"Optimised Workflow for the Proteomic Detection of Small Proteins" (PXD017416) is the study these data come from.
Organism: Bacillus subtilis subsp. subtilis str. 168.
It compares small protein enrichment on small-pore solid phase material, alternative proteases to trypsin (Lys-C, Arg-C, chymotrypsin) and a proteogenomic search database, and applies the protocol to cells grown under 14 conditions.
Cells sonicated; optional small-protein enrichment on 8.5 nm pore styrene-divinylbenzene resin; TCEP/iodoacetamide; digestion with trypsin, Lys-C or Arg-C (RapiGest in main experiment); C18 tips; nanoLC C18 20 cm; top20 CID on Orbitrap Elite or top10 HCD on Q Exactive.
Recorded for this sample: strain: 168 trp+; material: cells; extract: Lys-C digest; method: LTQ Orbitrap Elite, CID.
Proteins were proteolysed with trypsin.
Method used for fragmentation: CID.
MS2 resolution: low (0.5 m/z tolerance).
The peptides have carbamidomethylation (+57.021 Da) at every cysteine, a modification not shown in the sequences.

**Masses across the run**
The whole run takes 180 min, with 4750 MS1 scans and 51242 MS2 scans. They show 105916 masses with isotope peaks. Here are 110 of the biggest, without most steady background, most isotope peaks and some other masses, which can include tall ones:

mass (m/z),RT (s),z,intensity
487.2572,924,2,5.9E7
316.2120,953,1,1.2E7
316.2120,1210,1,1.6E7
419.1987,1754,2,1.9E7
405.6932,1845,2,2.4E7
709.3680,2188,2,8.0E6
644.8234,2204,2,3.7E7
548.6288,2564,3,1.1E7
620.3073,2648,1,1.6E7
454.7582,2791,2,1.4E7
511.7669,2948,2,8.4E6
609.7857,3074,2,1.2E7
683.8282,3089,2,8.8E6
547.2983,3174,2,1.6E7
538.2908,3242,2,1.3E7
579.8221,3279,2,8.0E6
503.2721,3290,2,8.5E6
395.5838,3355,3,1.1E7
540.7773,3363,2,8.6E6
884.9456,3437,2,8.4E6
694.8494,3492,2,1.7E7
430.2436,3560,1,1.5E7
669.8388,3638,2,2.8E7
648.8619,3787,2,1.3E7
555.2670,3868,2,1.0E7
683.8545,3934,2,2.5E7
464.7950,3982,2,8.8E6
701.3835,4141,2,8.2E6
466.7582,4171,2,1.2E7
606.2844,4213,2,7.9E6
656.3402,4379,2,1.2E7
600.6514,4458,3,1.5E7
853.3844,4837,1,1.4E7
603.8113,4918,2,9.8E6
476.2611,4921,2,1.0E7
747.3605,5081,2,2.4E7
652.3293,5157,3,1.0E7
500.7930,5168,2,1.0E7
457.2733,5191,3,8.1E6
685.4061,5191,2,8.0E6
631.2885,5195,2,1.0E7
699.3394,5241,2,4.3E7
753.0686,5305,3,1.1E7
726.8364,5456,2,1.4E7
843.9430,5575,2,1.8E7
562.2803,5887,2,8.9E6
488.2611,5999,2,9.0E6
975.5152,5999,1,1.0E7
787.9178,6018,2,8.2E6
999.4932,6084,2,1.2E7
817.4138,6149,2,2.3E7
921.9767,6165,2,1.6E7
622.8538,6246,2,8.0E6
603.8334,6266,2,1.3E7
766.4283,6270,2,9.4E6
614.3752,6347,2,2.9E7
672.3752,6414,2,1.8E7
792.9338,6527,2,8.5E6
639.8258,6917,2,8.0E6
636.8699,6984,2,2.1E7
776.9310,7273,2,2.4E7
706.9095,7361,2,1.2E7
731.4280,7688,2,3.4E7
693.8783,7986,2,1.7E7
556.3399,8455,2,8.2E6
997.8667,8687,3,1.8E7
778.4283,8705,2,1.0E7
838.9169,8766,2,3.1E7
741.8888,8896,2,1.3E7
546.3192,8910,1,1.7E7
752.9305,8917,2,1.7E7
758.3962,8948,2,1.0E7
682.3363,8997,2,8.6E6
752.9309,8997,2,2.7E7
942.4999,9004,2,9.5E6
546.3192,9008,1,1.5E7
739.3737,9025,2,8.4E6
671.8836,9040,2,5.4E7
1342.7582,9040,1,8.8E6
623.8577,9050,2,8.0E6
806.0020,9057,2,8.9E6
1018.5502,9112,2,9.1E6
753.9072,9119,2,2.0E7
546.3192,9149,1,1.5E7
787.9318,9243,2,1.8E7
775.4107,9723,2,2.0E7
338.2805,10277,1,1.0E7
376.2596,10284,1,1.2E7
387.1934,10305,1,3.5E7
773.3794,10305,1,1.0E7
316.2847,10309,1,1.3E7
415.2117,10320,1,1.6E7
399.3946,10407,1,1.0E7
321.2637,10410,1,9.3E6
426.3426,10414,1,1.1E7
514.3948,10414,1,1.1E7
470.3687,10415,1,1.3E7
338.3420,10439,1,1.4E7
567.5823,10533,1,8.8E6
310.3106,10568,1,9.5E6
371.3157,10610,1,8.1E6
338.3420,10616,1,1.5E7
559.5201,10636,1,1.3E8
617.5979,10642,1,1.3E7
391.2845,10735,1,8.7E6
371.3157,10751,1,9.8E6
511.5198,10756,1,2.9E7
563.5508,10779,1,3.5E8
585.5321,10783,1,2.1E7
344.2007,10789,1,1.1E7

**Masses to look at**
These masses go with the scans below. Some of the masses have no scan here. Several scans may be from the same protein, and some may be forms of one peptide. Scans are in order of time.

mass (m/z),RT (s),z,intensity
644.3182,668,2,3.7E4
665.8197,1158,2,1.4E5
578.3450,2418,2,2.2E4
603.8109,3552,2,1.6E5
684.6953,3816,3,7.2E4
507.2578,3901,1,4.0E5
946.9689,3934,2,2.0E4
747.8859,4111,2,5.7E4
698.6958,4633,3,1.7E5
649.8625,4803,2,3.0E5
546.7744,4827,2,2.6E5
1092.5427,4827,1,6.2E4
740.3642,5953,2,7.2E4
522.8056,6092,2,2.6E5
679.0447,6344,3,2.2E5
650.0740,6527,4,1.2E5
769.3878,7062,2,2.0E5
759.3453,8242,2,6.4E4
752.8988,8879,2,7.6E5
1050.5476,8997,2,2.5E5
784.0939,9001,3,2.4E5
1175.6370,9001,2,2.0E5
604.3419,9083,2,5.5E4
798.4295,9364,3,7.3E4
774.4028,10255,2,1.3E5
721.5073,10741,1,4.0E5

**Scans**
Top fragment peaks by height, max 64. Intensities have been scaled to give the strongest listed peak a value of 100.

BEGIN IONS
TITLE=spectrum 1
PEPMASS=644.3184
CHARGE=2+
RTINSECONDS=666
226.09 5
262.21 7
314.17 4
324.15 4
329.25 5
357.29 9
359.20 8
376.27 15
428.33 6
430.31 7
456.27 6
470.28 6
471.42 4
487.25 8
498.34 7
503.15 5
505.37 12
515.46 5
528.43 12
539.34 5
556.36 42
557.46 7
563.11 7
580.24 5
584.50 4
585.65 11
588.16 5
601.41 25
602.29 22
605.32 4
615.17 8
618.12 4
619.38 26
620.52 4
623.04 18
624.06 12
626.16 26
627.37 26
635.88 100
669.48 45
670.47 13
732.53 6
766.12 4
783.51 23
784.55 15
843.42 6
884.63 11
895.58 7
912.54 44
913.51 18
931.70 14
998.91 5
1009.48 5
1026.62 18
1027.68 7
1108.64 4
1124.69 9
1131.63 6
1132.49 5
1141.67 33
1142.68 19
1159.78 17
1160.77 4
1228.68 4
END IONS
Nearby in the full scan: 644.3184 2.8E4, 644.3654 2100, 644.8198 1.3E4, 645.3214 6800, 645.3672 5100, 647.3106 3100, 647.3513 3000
Peptide: RAEAQINENDK
Estimated probability: 99%
Lower-ranked matches: none in contention
Matched peaks: y2 (262.21), y3 (376.27), y4 (505.37), y5 (619.38), y6 (732.53), y8 (931.70), y10 (1131.63), b3 (357.29), b4 (428.33), b5 (556.36), b6 (669.48), b7 (783.51), b8 (912.54), b9 (1026.62), b10 (1141.67), y3-NH3 (359.20), y4-H2O (487.25), y5-H2O (601.41), y7-NH3 (843.42), b5-NH3 (539.34), b8-NH3 (895.58), b9-NH3 (1009.48), b10-NH3 (1124.69), a3 (329.25), a5 (528.43), b5 iso1 (557.46), y5 iso1 (620.52), b6 iso1 (670.47), b7 iso1 (784.55), b9 iso1 (1027.68), y10 iso1 (1132.49), b10 iso1 (1142.68)

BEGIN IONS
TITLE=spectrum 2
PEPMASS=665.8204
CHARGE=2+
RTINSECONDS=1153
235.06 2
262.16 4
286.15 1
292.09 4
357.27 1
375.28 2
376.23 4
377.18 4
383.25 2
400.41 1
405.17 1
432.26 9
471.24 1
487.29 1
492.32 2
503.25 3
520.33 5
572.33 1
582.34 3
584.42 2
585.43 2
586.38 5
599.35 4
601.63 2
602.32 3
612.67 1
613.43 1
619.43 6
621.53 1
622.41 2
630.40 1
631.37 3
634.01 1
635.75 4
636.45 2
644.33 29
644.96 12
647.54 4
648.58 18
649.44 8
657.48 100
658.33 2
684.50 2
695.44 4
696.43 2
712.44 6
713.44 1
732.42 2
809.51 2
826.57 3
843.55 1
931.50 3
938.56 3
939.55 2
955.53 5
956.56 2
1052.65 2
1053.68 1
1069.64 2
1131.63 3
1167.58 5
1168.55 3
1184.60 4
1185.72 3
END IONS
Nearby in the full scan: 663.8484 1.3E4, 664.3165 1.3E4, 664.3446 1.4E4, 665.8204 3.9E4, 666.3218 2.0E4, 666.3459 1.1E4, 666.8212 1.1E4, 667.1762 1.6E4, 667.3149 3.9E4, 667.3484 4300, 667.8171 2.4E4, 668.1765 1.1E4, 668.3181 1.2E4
Relative to scan 1, this peptide measures about 43.00 Da heavier. The peaks in common include that scan's y2, y3, y5, y6, y8 and y10. Moved by the same mass: scan 1's b5 to 599.35, b6 to 712.44, b7 to 826.57, b8 to 955.53, b10 to 1184.60.
Peptide: [Carbamyl]-RAEAQINENDK
Estimated probability: 85%
Lower-ranked matches: none in contention
Matched peaks: y2 (262.16), y3 (376.23), y5 (619.43), y6 (732.42), y8 (931.50), y10 (1131.63), b5 (599.35), b6 (712.44), b7 (826.57), b8 (955.53), b10 (1184.60), y5-NH3 (602.32), b5-NH3 (582.34), b6-NH3 (695.44), b7-NH3 (809.51), b8-NH3 (938.56), b10-NH3 (1167.58), b6-NH3 iso1 (696.43), b6 iso1 (713.44), b8-NH3 iso1 (939.55), b8 iso1 (956.56), b10-NH3 iso1 (1168.55), b10 iso1 (1185.72)

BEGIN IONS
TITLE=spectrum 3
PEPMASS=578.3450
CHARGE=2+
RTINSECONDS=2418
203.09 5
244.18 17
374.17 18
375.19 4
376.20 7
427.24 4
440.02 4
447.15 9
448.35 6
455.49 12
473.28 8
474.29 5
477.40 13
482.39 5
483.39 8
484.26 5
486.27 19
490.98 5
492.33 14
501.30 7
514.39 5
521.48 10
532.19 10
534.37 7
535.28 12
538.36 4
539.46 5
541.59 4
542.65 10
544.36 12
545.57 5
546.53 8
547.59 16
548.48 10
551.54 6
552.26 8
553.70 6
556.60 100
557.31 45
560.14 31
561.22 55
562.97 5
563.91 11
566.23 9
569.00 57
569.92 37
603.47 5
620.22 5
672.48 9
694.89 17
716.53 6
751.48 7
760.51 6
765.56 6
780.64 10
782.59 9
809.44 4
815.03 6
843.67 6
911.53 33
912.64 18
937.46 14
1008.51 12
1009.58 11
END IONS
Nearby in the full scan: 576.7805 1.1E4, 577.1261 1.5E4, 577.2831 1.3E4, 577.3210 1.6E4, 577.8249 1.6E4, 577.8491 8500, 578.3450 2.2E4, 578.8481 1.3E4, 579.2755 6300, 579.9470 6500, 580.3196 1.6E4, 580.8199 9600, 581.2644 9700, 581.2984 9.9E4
Peptide: ALQK[Carbamyl]QAVNLK
Estimated probability: 60%
Lower-ranked matches: [Carbamyl]-ALQKQAVNLK (confidence 25%)
Matched peaks for the first candidate: y3 (374.17), y4 (473.28), y5 (544.36), y6 (672.48), y7 (843.67), y8 2+ (486.27), b7 (782.59), b7-NH3 (765.56), prec-H2O 2+ (569.00), y3 iso1 (375.19)

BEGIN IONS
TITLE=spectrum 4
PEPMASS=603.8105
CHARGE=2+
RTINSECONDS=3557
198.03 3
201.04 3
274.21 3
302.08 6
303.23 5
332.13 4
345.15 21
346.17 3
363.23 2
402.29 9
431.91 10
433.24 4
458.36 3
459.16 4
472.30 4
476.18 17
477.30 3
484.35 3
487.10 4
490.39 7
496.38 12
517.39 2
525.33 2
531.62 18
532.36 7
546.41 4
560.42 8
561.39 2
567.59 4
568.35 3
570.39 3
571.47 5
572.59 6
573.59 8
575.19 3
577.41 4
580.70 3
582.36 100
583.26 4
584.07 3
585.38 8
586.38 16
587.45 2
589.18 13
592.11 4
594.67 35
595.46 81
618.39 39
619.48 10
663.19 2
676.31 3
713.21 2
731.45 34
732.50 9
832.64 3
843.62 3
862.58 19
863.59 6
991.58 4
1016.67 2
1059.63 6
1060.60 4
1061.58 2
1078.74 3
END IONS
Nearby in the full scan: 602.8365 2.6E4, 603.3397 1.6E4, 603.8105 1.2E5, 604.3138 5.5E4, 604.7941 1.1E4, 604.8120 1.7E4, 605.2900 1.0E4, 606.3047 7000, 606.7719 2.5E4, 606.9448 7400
Peptide: [Carbamyl]-TAEMISEVRK
Estimated probability: 90%
Lower-ranked matches: none in contention
Matched peaks: y2 (303.23), y3 (402.29), y5 (618.39), y6 (731.45), y7 (862.58), y7 2+ (431.91), y8 (991.58), y8 2+ (496.38), b3 (345.15), b4 (476.18), b5 (589.18), b6 (676.31), b2-H2O (198.03), prec-H2O 2+ (594.67), b4 iso1 (477.30), y5 iso1 (619.48), y6 iso1 (732.50), y7 iso1 (863.59)

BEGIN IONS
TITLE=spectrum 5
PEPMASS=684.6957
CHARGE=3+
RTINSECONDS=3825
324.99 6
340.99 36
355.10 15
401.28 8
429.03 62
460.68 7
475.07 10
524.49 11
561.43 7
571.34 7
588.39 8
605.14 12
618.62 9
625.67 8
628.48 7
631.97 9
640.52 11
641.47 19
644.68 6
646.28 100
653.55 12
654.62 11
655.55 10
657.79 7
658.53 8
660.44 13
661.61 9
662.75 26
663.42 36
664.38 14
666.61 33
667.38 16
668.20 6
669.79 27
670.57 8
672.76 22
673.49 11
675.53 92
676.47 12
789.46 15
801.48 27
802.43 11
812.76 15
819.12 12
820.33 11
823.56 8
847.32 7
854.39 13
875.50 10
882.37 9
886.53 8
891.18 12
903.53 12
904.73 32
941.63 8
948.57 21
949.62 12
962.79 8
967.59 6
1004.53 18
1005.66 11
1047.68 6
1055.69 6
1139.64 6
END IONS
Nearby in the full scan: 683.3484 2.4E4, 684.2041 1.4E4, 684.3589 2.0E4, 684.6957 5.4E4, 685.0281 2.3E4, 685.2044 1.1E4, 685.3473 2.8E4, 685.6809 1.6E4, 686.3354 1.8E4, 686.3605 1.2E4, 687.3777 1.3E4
Peptide: DRGVPYLFVTNNSSRTPK via the M+1 peak
Estimated probability: 99%
Lower-ranked matches: none in contention
Matched peaks: y5 (588.39), y6 (675.53), y7 (789.46), y8 (903.53), y9 (1004.53), y14 2+ (812.76), y17 3+ (646.28), b7 (801.48), b7 2+ (401.28), b8 (948.57), b8 2+ (475.07), b9 (1047.68), b9 2+ (524.49), b11 2+ (631.97), b16 2+ (904.73), y5-NH3 (571.34), y8-NH3 (886.53), y6 iso1 (676.47), b7 iso1 (802.43), b8 iso1 (949.62), y9 iso1 (1005.66)

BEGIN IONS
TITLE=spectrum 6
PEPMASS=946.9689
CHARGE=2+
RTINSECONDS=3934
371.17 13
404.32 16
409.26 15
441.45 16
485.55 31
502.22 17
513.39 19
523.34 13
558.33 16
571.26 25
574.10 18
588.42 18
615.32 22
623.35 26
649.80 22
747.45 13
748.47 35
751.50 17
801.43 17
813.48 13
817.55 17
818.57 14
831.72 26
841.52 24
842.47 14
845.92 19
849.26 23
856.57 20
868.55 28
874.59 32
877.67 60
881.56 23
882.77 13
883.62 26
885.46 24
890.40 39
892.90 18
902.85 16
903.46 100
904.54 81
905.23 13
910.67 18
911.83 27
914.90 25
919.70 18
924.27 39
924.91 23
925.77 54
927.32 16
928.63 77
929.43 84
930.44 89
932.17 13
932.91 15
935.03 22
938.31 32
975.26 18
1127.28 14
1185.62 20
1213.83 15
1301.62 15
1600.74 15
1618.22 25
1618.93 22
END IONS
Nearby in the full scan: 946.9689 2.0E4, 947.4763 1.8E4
Peptide: unassigned

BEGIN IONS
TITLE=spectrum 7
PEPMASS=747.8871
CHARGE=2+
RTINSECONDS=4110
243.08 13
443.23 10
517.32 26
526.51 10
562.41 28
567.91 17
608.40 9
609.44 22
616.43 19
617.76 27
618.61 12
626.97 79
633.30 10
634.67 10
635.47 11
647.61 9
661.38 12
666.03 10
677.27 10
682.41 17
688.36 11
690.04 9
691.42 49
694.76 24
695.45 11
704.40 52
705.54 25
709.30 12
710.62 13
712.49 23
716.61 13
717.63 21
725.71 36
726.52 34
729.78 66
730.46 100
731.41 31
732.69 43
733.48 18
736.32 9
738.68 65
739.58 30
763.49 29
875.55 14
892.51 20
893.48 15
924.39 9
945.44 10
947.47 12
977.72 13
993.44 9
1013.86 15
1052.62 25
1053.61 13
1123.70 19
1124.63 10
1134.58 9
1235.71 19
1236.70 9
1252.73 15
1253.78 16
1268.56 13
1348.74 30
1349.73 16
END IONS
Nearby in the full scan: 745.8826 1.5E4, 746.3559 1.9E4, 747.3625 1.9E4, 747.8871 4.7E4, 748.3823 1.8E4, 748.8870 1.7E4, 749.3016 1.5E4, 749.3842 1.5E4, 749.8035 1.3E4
Peptide: IEEACEFVRTLK
Estimated probability: 99%
Lower-ranked matches: none in contention
Matched peaks: y4 (517.32), y5 (616.43), y6 (763.49), y7 (892.51), y8 (1052.62), y9 (1123.70), y9 2+ (562.41), y10 (1252.73), y10 2+ (626.97), y11 2+ (691.42), b2 (243.08), b4 (443.23), b9 (1134.58), b9 2+ (567.91), b11 (1348.74), y7-NH3 (875.55), b10 or y10-NH3 (1235.71), prec-H2O 2+ (738.68), y8 iso1 (1053.61), y9 iso1 (1124.63), b11 iso1 (1349.73)

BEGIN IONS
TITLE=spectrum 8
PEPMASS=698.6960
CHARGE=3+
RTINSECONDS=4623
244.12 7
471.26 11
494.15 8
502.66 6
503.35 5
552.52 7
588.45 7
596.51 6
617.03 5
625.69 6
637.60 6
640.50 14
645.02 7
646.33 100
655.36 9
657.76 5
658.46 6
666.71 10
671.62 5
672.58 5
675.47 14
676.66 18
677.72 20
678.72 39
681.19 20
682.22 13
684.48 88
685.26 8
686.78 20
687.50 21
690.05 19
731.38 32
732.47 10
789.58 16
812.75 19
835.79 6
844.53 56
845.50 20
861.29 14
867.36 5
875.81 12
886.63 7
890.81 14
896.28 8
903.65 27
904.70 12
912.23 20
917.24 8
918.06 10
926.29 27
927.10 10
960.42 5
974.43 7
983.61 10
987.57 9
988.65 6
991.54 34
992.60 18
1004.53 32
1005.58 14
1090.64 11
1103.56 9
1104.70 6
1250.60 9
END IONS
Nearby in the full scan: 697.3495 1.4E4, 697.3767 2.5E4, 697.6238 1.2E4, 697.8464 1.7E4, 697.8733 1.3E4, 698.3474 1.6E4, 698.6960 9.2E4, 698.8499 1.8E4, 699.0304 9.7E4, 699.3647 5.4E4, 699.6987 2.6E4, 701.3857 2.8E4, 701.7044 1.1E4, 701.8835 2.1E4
Peptide: [Carbamyl]-DRGVPYLFVTNNSSRTPK
Estimated probability: 75%
Lower-ranked matches: none in contention
Matched peaks: y2 (244.12), y5 (588.45), y6 (675.47), y7 (789.58), y8 (903.65), y9 (1004.53), y10 (1103.56), y10 2+ (552.52), y11 (1250.60), y14 2+ (812.75), y16 2+ (890.81), y17 3+ (646.33), b4 (471.26), b6 (731.38), b7 (844.53), b8 (991.54), b9 (1090.64), b10 2+ (596.51), b15 2+ (875.81), b16 2+ (926.29), y6-NH3 (658.46), y8-NH3 (886.63), y9-NH3 (987.57), y11-H2O 2+ (617.03), b16-H2O 2+ (917.24), b6 iso1 (732.47), b7 iso1 (845.50), y8 iso1 (904.70), y9-NH3 iso1 (988.65), b8 iso1 (992.60), y9 iso1 (1005.58), y10 iso1 (1104.70)

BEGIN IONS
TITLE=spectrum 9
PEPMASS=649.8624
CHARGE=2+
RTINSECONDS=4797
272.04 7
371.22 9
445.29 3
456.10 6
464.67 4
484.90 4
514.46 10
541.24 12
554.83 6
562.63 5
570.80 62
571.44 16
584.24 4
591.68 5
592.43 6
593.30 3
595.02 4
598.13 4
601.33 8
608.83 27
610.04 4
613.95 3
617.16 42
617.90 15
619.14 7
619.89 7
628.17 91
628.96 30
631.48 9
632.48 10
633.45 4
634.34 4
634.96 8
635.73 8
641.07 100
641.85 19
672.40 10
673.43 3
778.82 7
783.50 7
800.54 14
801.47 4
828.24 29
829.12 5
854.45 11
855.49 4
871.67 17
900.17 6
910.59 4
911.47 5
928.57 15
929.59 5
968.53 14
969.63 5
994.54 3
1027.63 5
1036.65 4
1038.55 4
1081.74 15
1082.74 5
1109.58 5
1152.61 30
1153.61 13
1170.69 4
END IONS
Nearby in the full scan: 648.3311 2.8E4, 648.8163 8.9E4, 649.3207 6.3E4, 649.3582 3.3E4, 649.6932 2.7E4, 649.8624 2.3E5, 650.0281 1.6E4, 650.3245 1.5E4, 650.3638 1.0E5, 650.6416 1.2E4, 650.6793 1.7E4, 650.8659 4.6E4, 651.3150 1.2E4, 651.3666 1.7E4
Peptide: [Carbamyl]-DIVQQARNLAK
Estimated probability: 75%
Lower-ranked matches: none in contention
Matched peaks: y4 (445.29), y5 (601.33), y6 (672.40), y7 (800.54), y8 (928.57), y9 (1027.63), y9 2+ (514.46), y10 2+ (570.80), b2 (272.04), b3 (371.22), b7 (854.45), b8 (968.53), b9 (1081.74), b9 2+ (541.24), b10 (1152.61), y7-NH3 (783.50), y8-H2O (910.59), y8-NH3 (911.47), prec-H2O 2+ (641.07), y6 iso1 (673.43), y7 iso1 (801.47), b7 iso1 (855.49), y8 iso1 (929.59), b8 iso1 (969.63), b9 iso1 (1082.74), b10 iso1 (1153.61)

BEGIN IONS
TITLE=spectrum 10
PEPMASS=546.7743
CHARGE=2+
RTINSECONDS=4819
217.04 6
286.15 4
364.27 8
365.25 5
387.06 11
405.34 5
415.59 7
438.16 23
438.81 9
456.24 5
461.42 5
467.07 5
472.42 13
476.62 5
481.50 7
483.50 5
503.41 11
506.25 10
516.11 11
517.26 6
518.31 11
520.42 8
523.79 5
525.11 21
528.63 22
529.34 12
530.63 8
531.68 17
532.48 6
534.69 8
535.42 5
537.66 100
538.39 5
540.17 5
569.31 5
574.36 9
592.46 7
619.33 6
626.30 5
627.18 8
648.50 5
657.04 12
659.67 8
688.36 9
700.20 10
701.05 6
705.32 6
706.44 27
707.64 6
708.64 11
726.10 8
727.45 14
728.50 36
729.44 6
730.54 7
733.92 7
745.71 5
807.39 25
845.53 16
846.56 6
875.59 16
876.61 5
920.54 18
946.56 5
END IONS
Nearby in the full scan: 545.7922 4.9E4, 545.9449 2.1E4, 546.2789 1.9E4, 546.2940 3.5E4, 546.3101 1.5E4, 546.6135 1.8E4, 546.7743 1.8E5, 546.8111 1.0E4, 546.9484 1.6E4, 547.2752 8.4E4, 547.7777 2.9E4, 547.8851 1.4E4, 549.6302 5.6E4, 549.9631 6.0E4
Peptide: [Carbamyl]-ELTSLTEEK
Estimated probability: 85%
Lower-ranked matches: none in contention
Matched peaks: y3 (405.34), y4 (506.25), y5 (619.33), y6 (706.44), y7 (807.39), y8 (920.54), b2 (286.15), b3 (387.06), b6 (688.36), b8 (946.56), b4-H2O (456.24), b5-H2O (569.31), prec-H2O 2+ (537.66), y6 iso1 (707.64)

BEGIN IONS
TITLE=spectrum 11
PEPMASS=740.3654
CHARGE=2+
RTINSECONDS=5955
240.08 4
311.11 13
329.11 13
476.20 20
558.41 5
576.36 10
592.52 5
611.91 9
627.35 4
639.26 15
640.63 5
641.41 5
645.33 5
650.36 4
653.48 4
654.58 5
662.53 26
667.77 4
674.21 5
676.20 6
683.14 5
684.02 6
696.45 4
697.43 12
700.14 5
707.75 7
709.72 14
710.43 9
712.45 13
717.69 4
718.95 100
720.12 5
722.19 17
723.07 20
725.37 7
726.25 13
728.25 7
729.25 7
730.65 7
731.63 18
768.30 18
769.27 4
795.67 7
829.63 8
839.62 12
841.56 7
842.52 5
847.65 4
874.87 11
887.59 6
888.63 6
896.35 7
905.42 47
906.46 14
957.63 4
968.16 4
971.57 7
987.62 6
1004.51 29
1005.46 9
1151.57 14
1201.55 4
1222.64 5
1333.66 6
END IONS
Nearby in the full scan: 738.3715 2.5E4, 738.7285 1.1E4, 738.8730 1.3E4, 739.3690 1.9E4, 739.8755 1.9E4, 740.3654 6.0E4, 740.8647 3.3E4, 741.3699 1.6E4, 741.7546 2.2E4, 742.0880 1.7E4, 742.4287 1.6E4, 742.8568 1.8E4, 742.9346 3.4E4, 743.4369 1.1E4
Peptide: [Carbamyl]-LTAFVHEYSQNK
Estimated probability: 80%
Lower-ranked matches: none in contention
Matched peaks: y5 (639.26), y6 (768.30), y7 (905.42), y9 (1151.57), y9 2+ (576.36), y10 (1222.64), y10 2+ (611.91), y11 2+ (662.53), b3 (329.11), b6 (712.45), b11 (1333.66), b2-H2O (240.08), b3-H2O (311.11), b10-H2O (1201.55), y4 or b4 (476.20), b8 or y8 (1004.51), prec-H2O 2+ (731.63), y6 iso1 (769.27), y7 iso1 (906.46)

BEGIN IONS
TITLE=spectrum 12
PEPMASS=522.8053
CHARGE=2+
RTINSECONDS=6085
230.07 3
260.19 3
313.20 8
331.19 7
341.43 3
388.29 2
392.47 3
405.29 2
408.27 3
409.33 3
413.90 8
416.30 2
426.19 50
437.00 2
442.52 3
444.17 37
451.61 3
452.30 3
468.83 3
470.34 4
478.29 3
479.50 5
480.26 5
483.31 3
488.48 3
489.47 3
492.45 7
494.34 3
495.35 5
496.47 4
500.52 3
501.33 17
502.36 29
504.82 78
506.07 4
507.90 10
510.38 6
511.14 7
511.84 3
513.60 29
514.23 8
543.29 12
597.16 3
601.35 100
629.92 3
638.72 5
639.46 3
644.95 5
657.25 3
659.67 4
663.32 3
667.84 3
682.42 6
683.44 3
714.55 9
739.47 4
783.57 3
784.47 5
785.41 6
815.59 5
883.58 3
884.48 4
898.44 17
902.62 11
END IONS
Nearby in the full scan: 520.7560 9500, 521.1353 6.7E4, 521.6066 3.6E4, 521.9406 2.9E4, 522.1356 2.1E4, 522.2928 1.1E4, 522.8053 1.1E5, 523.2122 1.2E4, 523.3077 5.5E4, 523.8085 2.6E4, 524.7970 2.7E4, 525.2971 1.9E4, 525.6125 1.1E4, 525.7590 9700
Peptide: [Carbamyl]-VSTIVNQIK
Estimated probability: 90%
Lower-ranked matches: none in contention
Matched peaks: y2 (260.19), y3 (388.29), y4 (502.36), y5 (601.35), y6 (714.55), y7 (815.59), y8 (902.62), b2 (230.07), b3 (331.19), b4 (444.17), b5 (543.29), b6 (657.25), b7 (785.41), b8 (898.44), y8-H2O (884.48), b3-H2O (313.20), b4-H2O (426.19), prec-H2O 2+ (513.60)

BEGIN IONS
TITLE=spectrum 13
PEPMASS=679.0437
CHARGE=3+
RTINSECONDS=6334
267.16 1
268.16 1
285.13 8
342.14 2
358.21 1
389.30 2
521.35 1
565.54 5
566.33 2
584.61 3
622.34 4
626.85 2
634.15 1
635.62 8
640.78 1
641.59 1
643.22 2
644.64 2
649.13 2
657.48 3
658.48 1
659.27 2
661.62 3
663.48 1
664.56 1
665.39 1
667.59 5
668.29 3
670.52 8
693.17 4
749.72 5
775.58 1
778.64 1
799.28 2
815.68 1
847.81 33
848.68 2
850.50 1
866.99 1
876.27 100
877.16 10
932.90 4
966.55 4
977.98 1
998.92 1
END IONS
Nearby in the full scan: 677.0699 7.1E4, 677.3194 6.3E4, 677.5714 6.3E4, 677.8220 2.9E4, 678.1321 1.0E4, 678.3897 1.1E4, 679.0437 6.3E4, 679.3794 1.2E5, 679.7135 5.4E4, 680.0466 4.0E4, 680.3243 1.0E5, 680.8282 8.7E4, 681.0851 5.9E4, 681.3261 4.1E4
Peptide: NGIGPVIDQPIRSLADIEK
Estimated probability: 99%
Lower-ranked matches: none in contention
Matched peaks: y11 2+ (635.62), y12 2+ (693.17), y13 2+ (749.72), y15 2+ (847.81), y15 3+ (565.54), y16 2+ (876.27), y16 3+ (584.61), y17 2+ (932.90), b3 (285.13), y6-H2O (670.52)

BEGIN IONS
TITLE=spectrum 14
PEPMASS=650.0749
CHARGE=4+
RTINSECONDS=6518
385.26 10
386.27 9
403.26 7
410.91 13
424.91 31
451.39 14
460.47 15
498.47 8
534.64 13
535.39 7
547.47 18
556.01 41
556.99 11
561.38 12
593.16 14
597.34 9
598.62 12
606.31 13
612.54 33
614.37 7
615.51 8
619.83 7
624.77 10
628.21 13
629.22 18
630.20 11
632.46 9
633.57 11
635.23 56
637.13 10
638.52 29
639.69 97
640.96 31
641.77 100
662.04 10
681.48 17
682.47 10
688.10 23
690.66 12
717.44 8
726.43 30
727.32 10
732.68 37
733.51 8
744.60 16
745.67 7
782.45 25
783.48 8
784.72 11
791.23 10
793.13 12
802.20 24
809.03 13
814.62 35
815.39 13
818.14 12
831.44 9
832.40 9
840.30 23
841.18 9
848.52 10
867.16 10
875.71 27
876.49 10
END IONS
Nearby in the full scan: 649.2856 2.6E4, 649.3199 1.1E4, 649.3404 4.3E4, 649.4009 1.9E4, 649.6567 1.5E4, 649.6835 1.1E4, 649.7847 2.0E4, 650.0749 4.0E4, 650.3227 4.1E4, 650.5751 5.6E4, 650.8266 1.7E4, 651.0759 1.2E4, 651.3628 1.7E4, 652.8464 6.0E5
Peptide: [Carbamyl]-LAERTPHFDLVGAIDHTYDQQK
Estimated probability: 70%
Lower-ranked matches: none in contention
Matched peaks: y3 (403.26), y11 2+ (638.52), y12 2+ (688.10), y13 2+ (744.60), y14 2+ (802.20), y15 2+ (875.71), y21 3+ (814.62), b5 (614.37), b7 (848.52), b7 2+ (424.91), b8 2+ (498.47), b9 2+ (556.01), b10 2+ (612.54), b17 3+ (639.69), b19 3+ (732.68), y5 or b12-H2O 2+ (681.48), y6 or b14 2+ (782.45)

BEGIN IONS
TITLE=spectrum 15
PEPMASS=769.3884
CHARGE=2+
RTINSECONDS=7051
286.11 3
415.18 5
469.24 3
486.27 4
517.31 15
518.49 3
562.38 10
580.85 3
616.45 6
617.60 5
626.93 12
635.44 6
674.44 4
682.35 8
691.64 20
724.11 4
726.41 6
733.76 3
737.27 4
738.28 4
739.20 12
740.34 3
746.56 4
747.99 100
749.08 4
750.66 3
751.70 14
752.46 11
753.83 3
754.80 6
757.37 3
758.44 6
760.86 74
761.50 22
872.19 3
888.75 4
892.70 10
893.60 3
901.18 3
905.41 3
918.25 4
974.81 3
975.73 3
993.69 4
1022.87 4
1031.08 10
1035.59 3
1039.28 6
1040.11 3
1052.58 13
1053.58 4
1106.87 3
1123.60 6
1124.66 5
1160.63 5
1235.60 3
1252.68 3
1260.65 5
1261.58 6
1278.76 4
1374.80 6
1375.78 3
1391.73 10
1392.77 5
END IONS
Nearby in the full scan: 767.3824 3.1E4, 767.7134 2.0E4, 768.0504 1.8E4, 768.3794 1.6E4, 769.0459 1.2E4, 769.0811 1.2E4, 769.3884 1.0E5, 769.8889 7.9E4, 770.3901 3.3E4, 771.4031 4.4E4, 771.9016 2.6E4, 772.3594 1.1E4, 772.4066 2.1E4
Compared with scan 7, this peptide measures about 43.00 Da heavier. Recurring here: scan 7's y5, y7, y8, y9, y9 2+, y10, y10 2+ and y11 2+. Shifted by that mass: scan 7's b2 to 286.11, b4 to 486.27, b11 to 1391.73.
Peptide: [Carbamyl]-IEEACEFVRTLK
Estimated probability: 85%
Lower-ranked matches: none in contention
Matched peaks: y4 (517.31), y5 (616.45), y7 (892.70), y8 (1052.58), y9 (1123.60), y9 2+ (562.38), y10 (1252.68), y10 2+ (626.93), y11 2+ (691.64), b2 (286.11), b3 (415.18), b4 (486.27), b11 (1391.73), y6-NH3 (746.56), y8-NH3 (1035.59), y10-NH3 (1235.60), b6-H2O (757.37), b9-NH3 (1160.63), b10-H2O (1260.65), b10-NH3 (1261.58), prec-H2O 2+ (760.86), y4 iso1 (518.49), y7 iso1 (893.60), y8 iso1 (1053.58), b11 iso1 (1392.77)

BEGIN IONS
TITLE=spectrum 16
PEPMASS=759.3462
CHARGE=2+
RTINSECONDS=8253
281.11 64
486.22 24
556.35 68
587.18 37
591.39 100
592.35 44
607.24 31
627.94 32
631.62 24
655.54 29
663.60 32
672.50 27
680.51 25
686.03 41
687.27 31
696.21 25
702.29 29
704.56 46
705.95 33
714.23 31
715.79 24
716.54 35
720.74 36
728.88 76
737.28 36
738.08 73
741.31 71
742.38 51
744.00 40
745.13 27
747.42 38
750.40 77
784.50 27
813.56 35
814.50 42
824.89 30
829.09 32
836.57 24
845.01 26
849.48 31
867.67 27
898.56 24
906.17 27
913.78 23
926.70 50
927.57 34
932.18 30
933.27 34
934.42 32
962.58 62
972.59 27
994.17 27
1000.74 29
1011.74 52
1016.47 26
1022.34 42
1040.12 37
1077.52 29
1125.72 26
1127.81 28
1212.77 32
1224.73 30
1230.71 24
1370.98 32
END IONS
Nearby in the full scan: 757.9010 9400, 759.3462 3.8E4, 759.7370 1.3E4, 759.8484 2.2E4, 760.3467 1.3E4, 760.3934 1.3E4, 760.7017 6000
Peptide: [Carbamyl]-MISETEEVDFFK
Estimated probability: 90%
Lower-ranked matches: none in contention
Matched peaks: y4 (556.35), y5 (655.54), y6 (784.50), y10 (1230.71), y11 2+ (672.50), b8 (962.58), b9 (1077.52), b4-H2O (486.22), b5-H2O (587.18), prec-H2O 2+ (750.40)

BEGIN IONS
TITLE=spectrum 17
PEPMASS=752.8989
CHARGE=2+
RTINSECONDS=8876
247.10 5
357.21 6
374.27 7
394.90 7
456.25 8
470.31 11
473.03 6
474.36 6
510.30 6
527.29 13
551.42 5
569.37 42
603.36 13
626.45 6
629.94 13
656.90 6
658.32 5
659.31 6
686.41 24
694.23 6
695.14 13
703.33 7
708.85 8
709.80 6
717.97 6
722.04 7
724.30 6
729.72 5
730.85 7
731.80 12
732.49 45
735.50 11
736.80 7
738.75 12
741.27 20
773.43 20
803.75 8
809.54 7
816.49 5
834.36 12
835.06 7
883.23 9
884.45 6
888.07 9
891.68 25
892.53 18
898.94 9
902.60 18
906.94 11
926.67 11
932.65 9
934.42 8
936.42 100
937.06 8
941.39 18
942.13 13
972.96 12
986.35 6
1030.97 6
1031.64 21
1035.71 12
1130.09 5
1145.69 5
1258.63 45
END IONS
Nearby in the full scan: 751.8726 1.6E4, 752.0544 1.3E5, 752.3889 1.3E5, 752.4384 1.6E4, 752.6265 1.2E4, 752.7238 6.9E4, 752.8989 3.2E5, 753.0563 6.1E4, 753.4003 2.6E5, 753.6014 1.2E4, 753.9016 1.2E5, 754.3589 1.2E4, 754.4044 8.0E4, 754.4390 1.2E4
Peptide: IDQLVYGLENIID
Estimated probability: 99%
Lower-ranked matches: none in contention
Matched peaks: y2 (247.10), y4 (474.36), y5 (603.36), y7 (773.43), y8 (936.42), y9 (1035.71), b3 (357.21), b4 (470.31), b5 (569.37), b6 (732.49), b8 (902.60), b9 (1031.64), b10 (1145.69), b11 (1258.63), y4-H2O (456.25), b5-H2O (551.42)

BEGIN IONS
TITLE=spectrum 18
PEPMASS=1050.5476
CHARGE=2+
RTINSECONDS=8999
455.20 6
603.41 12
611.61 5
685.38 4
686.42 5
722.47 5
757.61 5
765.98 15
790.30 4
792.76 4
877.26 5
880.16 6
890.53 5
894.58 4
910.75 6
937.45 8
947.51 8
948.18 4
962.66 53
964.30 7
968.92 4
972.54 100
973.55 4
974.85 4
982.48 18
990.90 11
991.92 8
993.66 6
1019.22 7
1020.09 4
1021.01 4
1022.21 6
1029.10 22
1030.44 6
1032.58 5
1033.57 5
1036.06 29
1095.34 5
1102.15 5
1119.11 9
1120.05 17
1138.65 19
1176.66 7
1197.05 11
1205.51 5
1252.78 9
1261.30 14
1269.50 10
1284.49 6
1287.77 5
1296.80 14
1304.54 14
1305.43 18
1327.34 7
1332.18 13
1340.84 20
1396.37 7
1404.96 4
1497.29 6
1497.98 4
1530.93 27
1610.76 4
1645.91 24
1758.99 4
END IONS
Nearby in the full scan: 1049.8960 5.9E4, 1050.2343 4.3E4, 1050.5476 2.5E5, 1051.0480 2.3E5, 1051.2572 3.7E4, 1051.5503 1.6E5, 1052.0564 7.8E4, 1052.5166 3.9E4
Peptide: [Carbamyl]-LGQIDPEQDVPYVLETIK
Estimated probability: 75%
Lower-ranked matches: none in contention
Matched peaks: y5 (603.41), y8 (962.66), y10 (1176.66), y13 (1530.93), y13 2+ (765.98), y14 (1645.91), y15 (1758.99), y15 2+ (880.16), y17 2+ (972.54), b4 (455.20), b10 (1138.65), b14 (1610.76), y11-NH3 (1287.77)

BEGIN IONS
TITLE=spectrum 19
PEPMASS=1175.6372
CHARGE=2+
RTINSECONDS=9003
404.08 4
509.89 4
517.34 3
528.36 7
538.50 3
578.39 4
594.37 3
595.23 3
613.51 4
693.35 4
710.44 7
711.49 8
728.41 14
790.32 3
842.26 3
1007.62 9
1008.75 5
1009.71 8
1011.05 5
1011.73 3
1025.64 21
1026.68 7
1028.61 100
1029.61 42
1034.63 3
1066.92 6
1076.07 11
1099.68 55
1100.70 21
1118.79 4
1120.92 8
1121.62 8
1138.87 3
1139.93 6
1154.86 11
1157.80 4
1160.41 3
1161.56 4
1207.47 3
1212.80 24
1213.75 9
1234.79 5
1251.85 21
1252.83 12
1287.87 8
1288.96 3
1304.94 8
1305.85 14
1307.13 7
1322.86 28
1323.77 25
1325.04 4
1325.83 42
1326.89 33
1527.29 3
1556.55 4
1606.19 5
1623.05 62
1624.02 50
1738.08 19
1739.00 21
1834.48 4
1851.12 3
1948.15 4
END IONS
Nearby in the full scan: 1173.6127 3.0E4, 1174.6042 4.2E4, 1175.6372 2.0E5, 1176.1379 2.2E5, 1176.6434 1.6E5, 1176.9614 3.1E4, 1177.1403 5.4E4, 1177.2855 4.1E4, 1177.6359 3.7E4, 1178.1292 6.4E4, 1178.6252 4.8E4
Peptide: TVQGNLDPSILLAPWEVIEQK
Estimated probability: 99%
Lower-ranked matches: none in contention
Matched peaks: y4 (517.34), y8 (1028.61), y9 (1099.68), y10 (1212.80), y11 (1325.83), y14 (1623.05), y15 (1738.08), y16 (1851.12), y19 2+ (1076.07), b6 (613.51), b7 (728.41), b10 (1025.64), b11 (1138.87), b12 (1251.85), b13 (1322.86), y17-NH3 (1948.15), b7-H2O (710.44), b7-NH3 (711.49), b10-H2O (1007.62), b11-NH3 (1121.62), b12-NH3 (1234.79), b13-H2O (1304.94), b13-NH3 (1305.85), b10 iso1 (1026.68), y8 iso1 (1029.61), y9 iso1 (1100.70), y10 iso1 (1213.75), b12 iso1 (1252.83), b13 iso1 (1323.77), y11 iso1 (1326.89), y14 iso1 (1624.02), y15 iso1 (1739.00)

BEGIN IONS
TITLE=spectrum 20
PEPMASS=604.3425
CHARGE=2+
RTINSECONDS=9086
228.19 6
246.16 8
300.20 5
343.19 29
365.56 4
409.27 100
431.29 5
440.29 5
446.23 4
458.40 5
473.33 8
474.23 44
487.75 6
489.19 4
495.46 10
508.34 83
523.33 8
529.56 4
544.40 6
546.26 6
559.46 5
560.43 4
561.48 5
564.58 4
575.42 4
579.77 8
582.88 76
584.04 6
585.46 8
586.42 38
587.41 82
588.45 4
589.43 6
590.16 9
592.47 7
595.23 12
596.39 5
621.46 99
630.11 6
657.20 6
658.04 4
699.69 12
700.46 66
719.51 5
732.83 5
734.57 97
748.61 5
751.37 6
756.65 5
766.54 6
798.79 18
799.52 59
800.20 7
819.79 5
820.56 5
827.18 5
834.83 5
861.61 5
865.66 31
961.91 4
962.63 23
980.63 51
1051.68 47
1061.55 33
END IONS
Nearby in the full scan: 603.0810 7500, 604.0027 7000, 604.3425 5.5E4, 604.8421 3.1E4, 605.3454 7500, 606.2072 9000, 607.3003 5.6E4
Peptide: [Carbamyl]-LADMIIVYVK
Estimated probability: 90%
Lower-ranked matches: none in contention
Matched peaks: y2 (246.16), y3 (409.27), y4 (508.34), y5 (621.46), y6 (734.57), y7 (865.66), y8 (980.63), y9 (1051.68), b2 (228.19), b3 (343.19), b4 (474.23), b5 (587.41), b6 (700.46), b7 (799.52), b9 (1061.55), a4 (446.23), b8 or y8-H2O (962.63), prec-H2O 2+ (595.23), b5 iso1 (588.45)

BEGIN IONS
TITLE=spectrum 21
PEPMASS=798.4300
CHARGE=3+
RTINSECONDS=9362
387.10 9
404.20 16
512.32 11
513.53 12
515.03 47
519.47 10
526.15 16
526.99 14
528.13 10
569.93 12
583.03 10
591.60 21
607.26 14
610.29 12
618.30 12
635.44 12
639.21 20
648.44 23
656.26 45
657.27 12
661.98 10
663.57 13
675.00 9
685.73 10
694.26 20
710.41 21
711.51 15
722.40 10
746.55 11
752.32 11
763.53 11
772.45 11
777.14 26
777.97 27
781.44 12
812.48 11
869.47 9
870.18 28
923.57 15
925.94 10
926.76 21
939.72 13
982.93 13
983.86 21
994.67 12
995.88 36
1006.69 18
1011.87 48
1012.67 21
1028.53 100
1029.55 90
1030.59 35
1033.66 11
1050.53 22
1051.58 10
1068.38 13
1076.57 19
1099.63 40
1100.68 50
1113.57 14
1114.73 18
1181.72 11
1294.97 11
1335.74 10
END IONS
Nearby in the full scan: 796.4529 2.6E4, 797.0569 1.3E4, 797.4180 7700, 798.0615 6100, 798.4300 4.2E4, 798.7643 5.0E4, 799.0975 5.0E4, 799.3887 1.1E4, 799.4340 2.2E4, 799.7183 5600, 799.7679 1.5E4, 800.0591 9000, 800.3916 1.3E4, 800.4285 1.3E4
Compared with scan 19, this peptide measures about 43.01 Da heavier. The peaks in common include scan 19's y8 and y9. Moved by the same mass: scan 19's b6 to 656.26, b10 to 1068.38, b11 to 1181.72.
Peptide: [Carbamyl]-TVQGNLDPSILLAPWEVIEQK
Estimated probability: 75%
Lower-ranked matches: none in contention
Matched peaks: y3 (404.20), y8 (1028.53), y8 2+ (515.03), y9 (1099.63), y10 2+ (607.26), y11 2+ (663.57), y13 2+ (763.53), y15 2+ (869.47), y16 2+ (925.94), y17 2+ (982.93), y18 2+ (1011.87), b6 (656.26), b10 (1068.38), b11 (1181.72), b11 2+ (591.60), b18 2+ (995.88), b6 iso1 (657.27)

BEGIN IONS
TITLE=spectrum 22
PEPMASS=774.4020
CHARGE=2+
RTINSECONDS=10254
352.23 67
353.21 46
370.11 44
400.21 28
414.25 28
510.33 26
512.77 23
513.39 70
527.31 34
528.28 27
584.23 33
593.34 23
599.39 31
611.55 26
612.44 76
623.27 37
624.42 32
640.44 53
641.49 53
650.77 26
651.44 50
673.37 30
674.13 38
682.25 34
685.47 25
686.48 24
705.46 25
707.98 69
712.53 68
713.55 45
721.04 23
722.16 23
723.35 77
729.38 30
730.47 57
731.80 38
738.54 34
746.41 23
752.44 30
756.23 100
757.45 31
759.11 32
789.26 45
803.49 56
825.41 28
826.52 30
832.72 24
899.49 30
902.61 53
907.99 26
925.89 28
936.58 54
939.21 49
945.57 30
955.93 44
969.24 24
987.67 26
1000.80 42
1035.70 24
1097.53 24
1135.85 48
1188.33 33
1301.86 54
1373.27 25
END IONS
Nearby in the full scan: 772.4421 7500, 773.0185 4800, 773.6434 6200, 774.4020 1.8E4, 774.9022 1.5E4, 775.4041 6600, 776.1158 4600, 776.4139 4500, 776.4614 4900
Compared with scan 17, this peptide measures about 43.01 Da heavier. Shared peaks include scan 17's y8 and y9. Moved by the same mass: scan 17's b3 to 400.21, b4 to 513.39, b5 to 612.44, b8 to 945.57, b11 to 1301.86.
Peptide: [Carbamyl]-IDQLVYGLENIID
Estimated probability: 90%
Lower-ranked matches: none in contention
Matched peaks: y8 (936.58), y9 (1035.70), b3 (400.21), b4 (513.39), b5 (612.44), b7 (832.72), b8 (945.57), b11 (1301.86)

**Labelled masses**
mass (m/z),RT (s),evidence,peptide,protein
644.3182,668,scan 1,RAEAQINENDK,ymcA
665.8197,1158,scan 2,[Carbamyl]-RAEAQINENDK,ymcA
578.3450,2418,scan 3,ALQK[Carbamyl]QAVNLK (site uncertain),ymcA
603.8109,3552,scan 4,[Carbamyl]-TAEMISEVRK,dapB
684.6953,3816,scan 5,DRGVPYLFVTNNSSRTPK via the M+1 peak,yutF
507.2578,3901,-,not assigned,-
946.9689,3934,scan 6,not assigned,-
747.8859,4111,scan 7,IEEACEFVRTLK,yutF
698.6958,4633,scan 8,[Carbamyl]-DRGVPYLFVTNNSSRTPK (uncertain),"yutF, if the peptide is right"
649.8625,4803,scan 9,[Carbamyl]-DIVQQARNLAK (uncertain),"ymcA, if the peptide is right"
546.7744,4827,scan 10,[Carbamyl]-ELTSLTEEK,dapB
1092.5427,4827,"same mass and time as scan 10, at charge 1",[Carbamyl]-ELTSLTEEK,dapB
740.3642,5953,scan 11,[Carbamyl]-LTAFVHEYSQNK (uncertain),"hemE, if the peptide is right"
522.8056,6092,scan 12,[Carbamyl]-VSTIVNQIK,ymcA
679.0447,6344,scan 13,NGIGPVIDQPIRSLADIEK,hemE
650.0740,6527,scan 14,[Carbamyl]-LAERTPHFDLVGAIDHTYDQQK (uncertain),"dapB, if the peptide is right"
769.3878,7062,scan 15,[Carbamyl]-IEEACEFVRTLK,yutF
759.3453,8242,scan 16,[Carbamyl]-MISETEEVDFFK,ymcA
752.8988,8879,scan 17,IDQLVYGLENIID,dapB
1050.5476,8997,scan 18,[Carbamyl]-LGQIDPEQDVPYVLETIK (uncertain),"hemE, if the peptide is right"
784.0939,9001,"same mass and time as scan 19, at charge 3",TVQGNLDPSILLAPWEVIEQK,hemE
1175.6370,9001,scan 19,TVQGNLDPSILLAPWEVIEQK,hemE
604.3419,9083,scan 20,[Carbamyl]-LADMIIVYVK,hemE
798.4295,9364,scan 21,[Carbamyl]-TVQGNLDPSILLAPWEVIEQK (uncertain),"hemE, if the peptide is right"
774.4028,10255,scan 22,[Carbamyl]-IDQLVYGLENIID,dapB
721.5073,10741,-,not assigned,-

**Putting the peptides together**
- Scans 1, 2, 3, 12 and 16: 4 peptides of Uncharacterized protein YmcA (ymcA, O31779). These scans cover residues 19-60 of its 143 residues. Scan 9 may belong here too.
- Scans 4, 10, 17 and 22: 3 peptides of 4-hydroxy-tetrahydrodipicolinate reductase (dapB, P42976). These scans cover residues 111-119, 171-180 and 255-267 of its 267 residues. Scan 14 may belong here too.
- Scans 5, 7 and 15: 2 peptides of 5'-nucleotidase YutF (yutF, O32125). These scans cover residues 22-51 of its 256 residues. Scan 8 may belong here too.
- Scans 13, 19 and 20: 3 peptides of Uroporphyrinogen decarboxylase (hemE, P32395). These scans cover residues 94-112, 185-194 and 282-302 of its 353 residues. Scans 11, 18 and 21 may belong here too.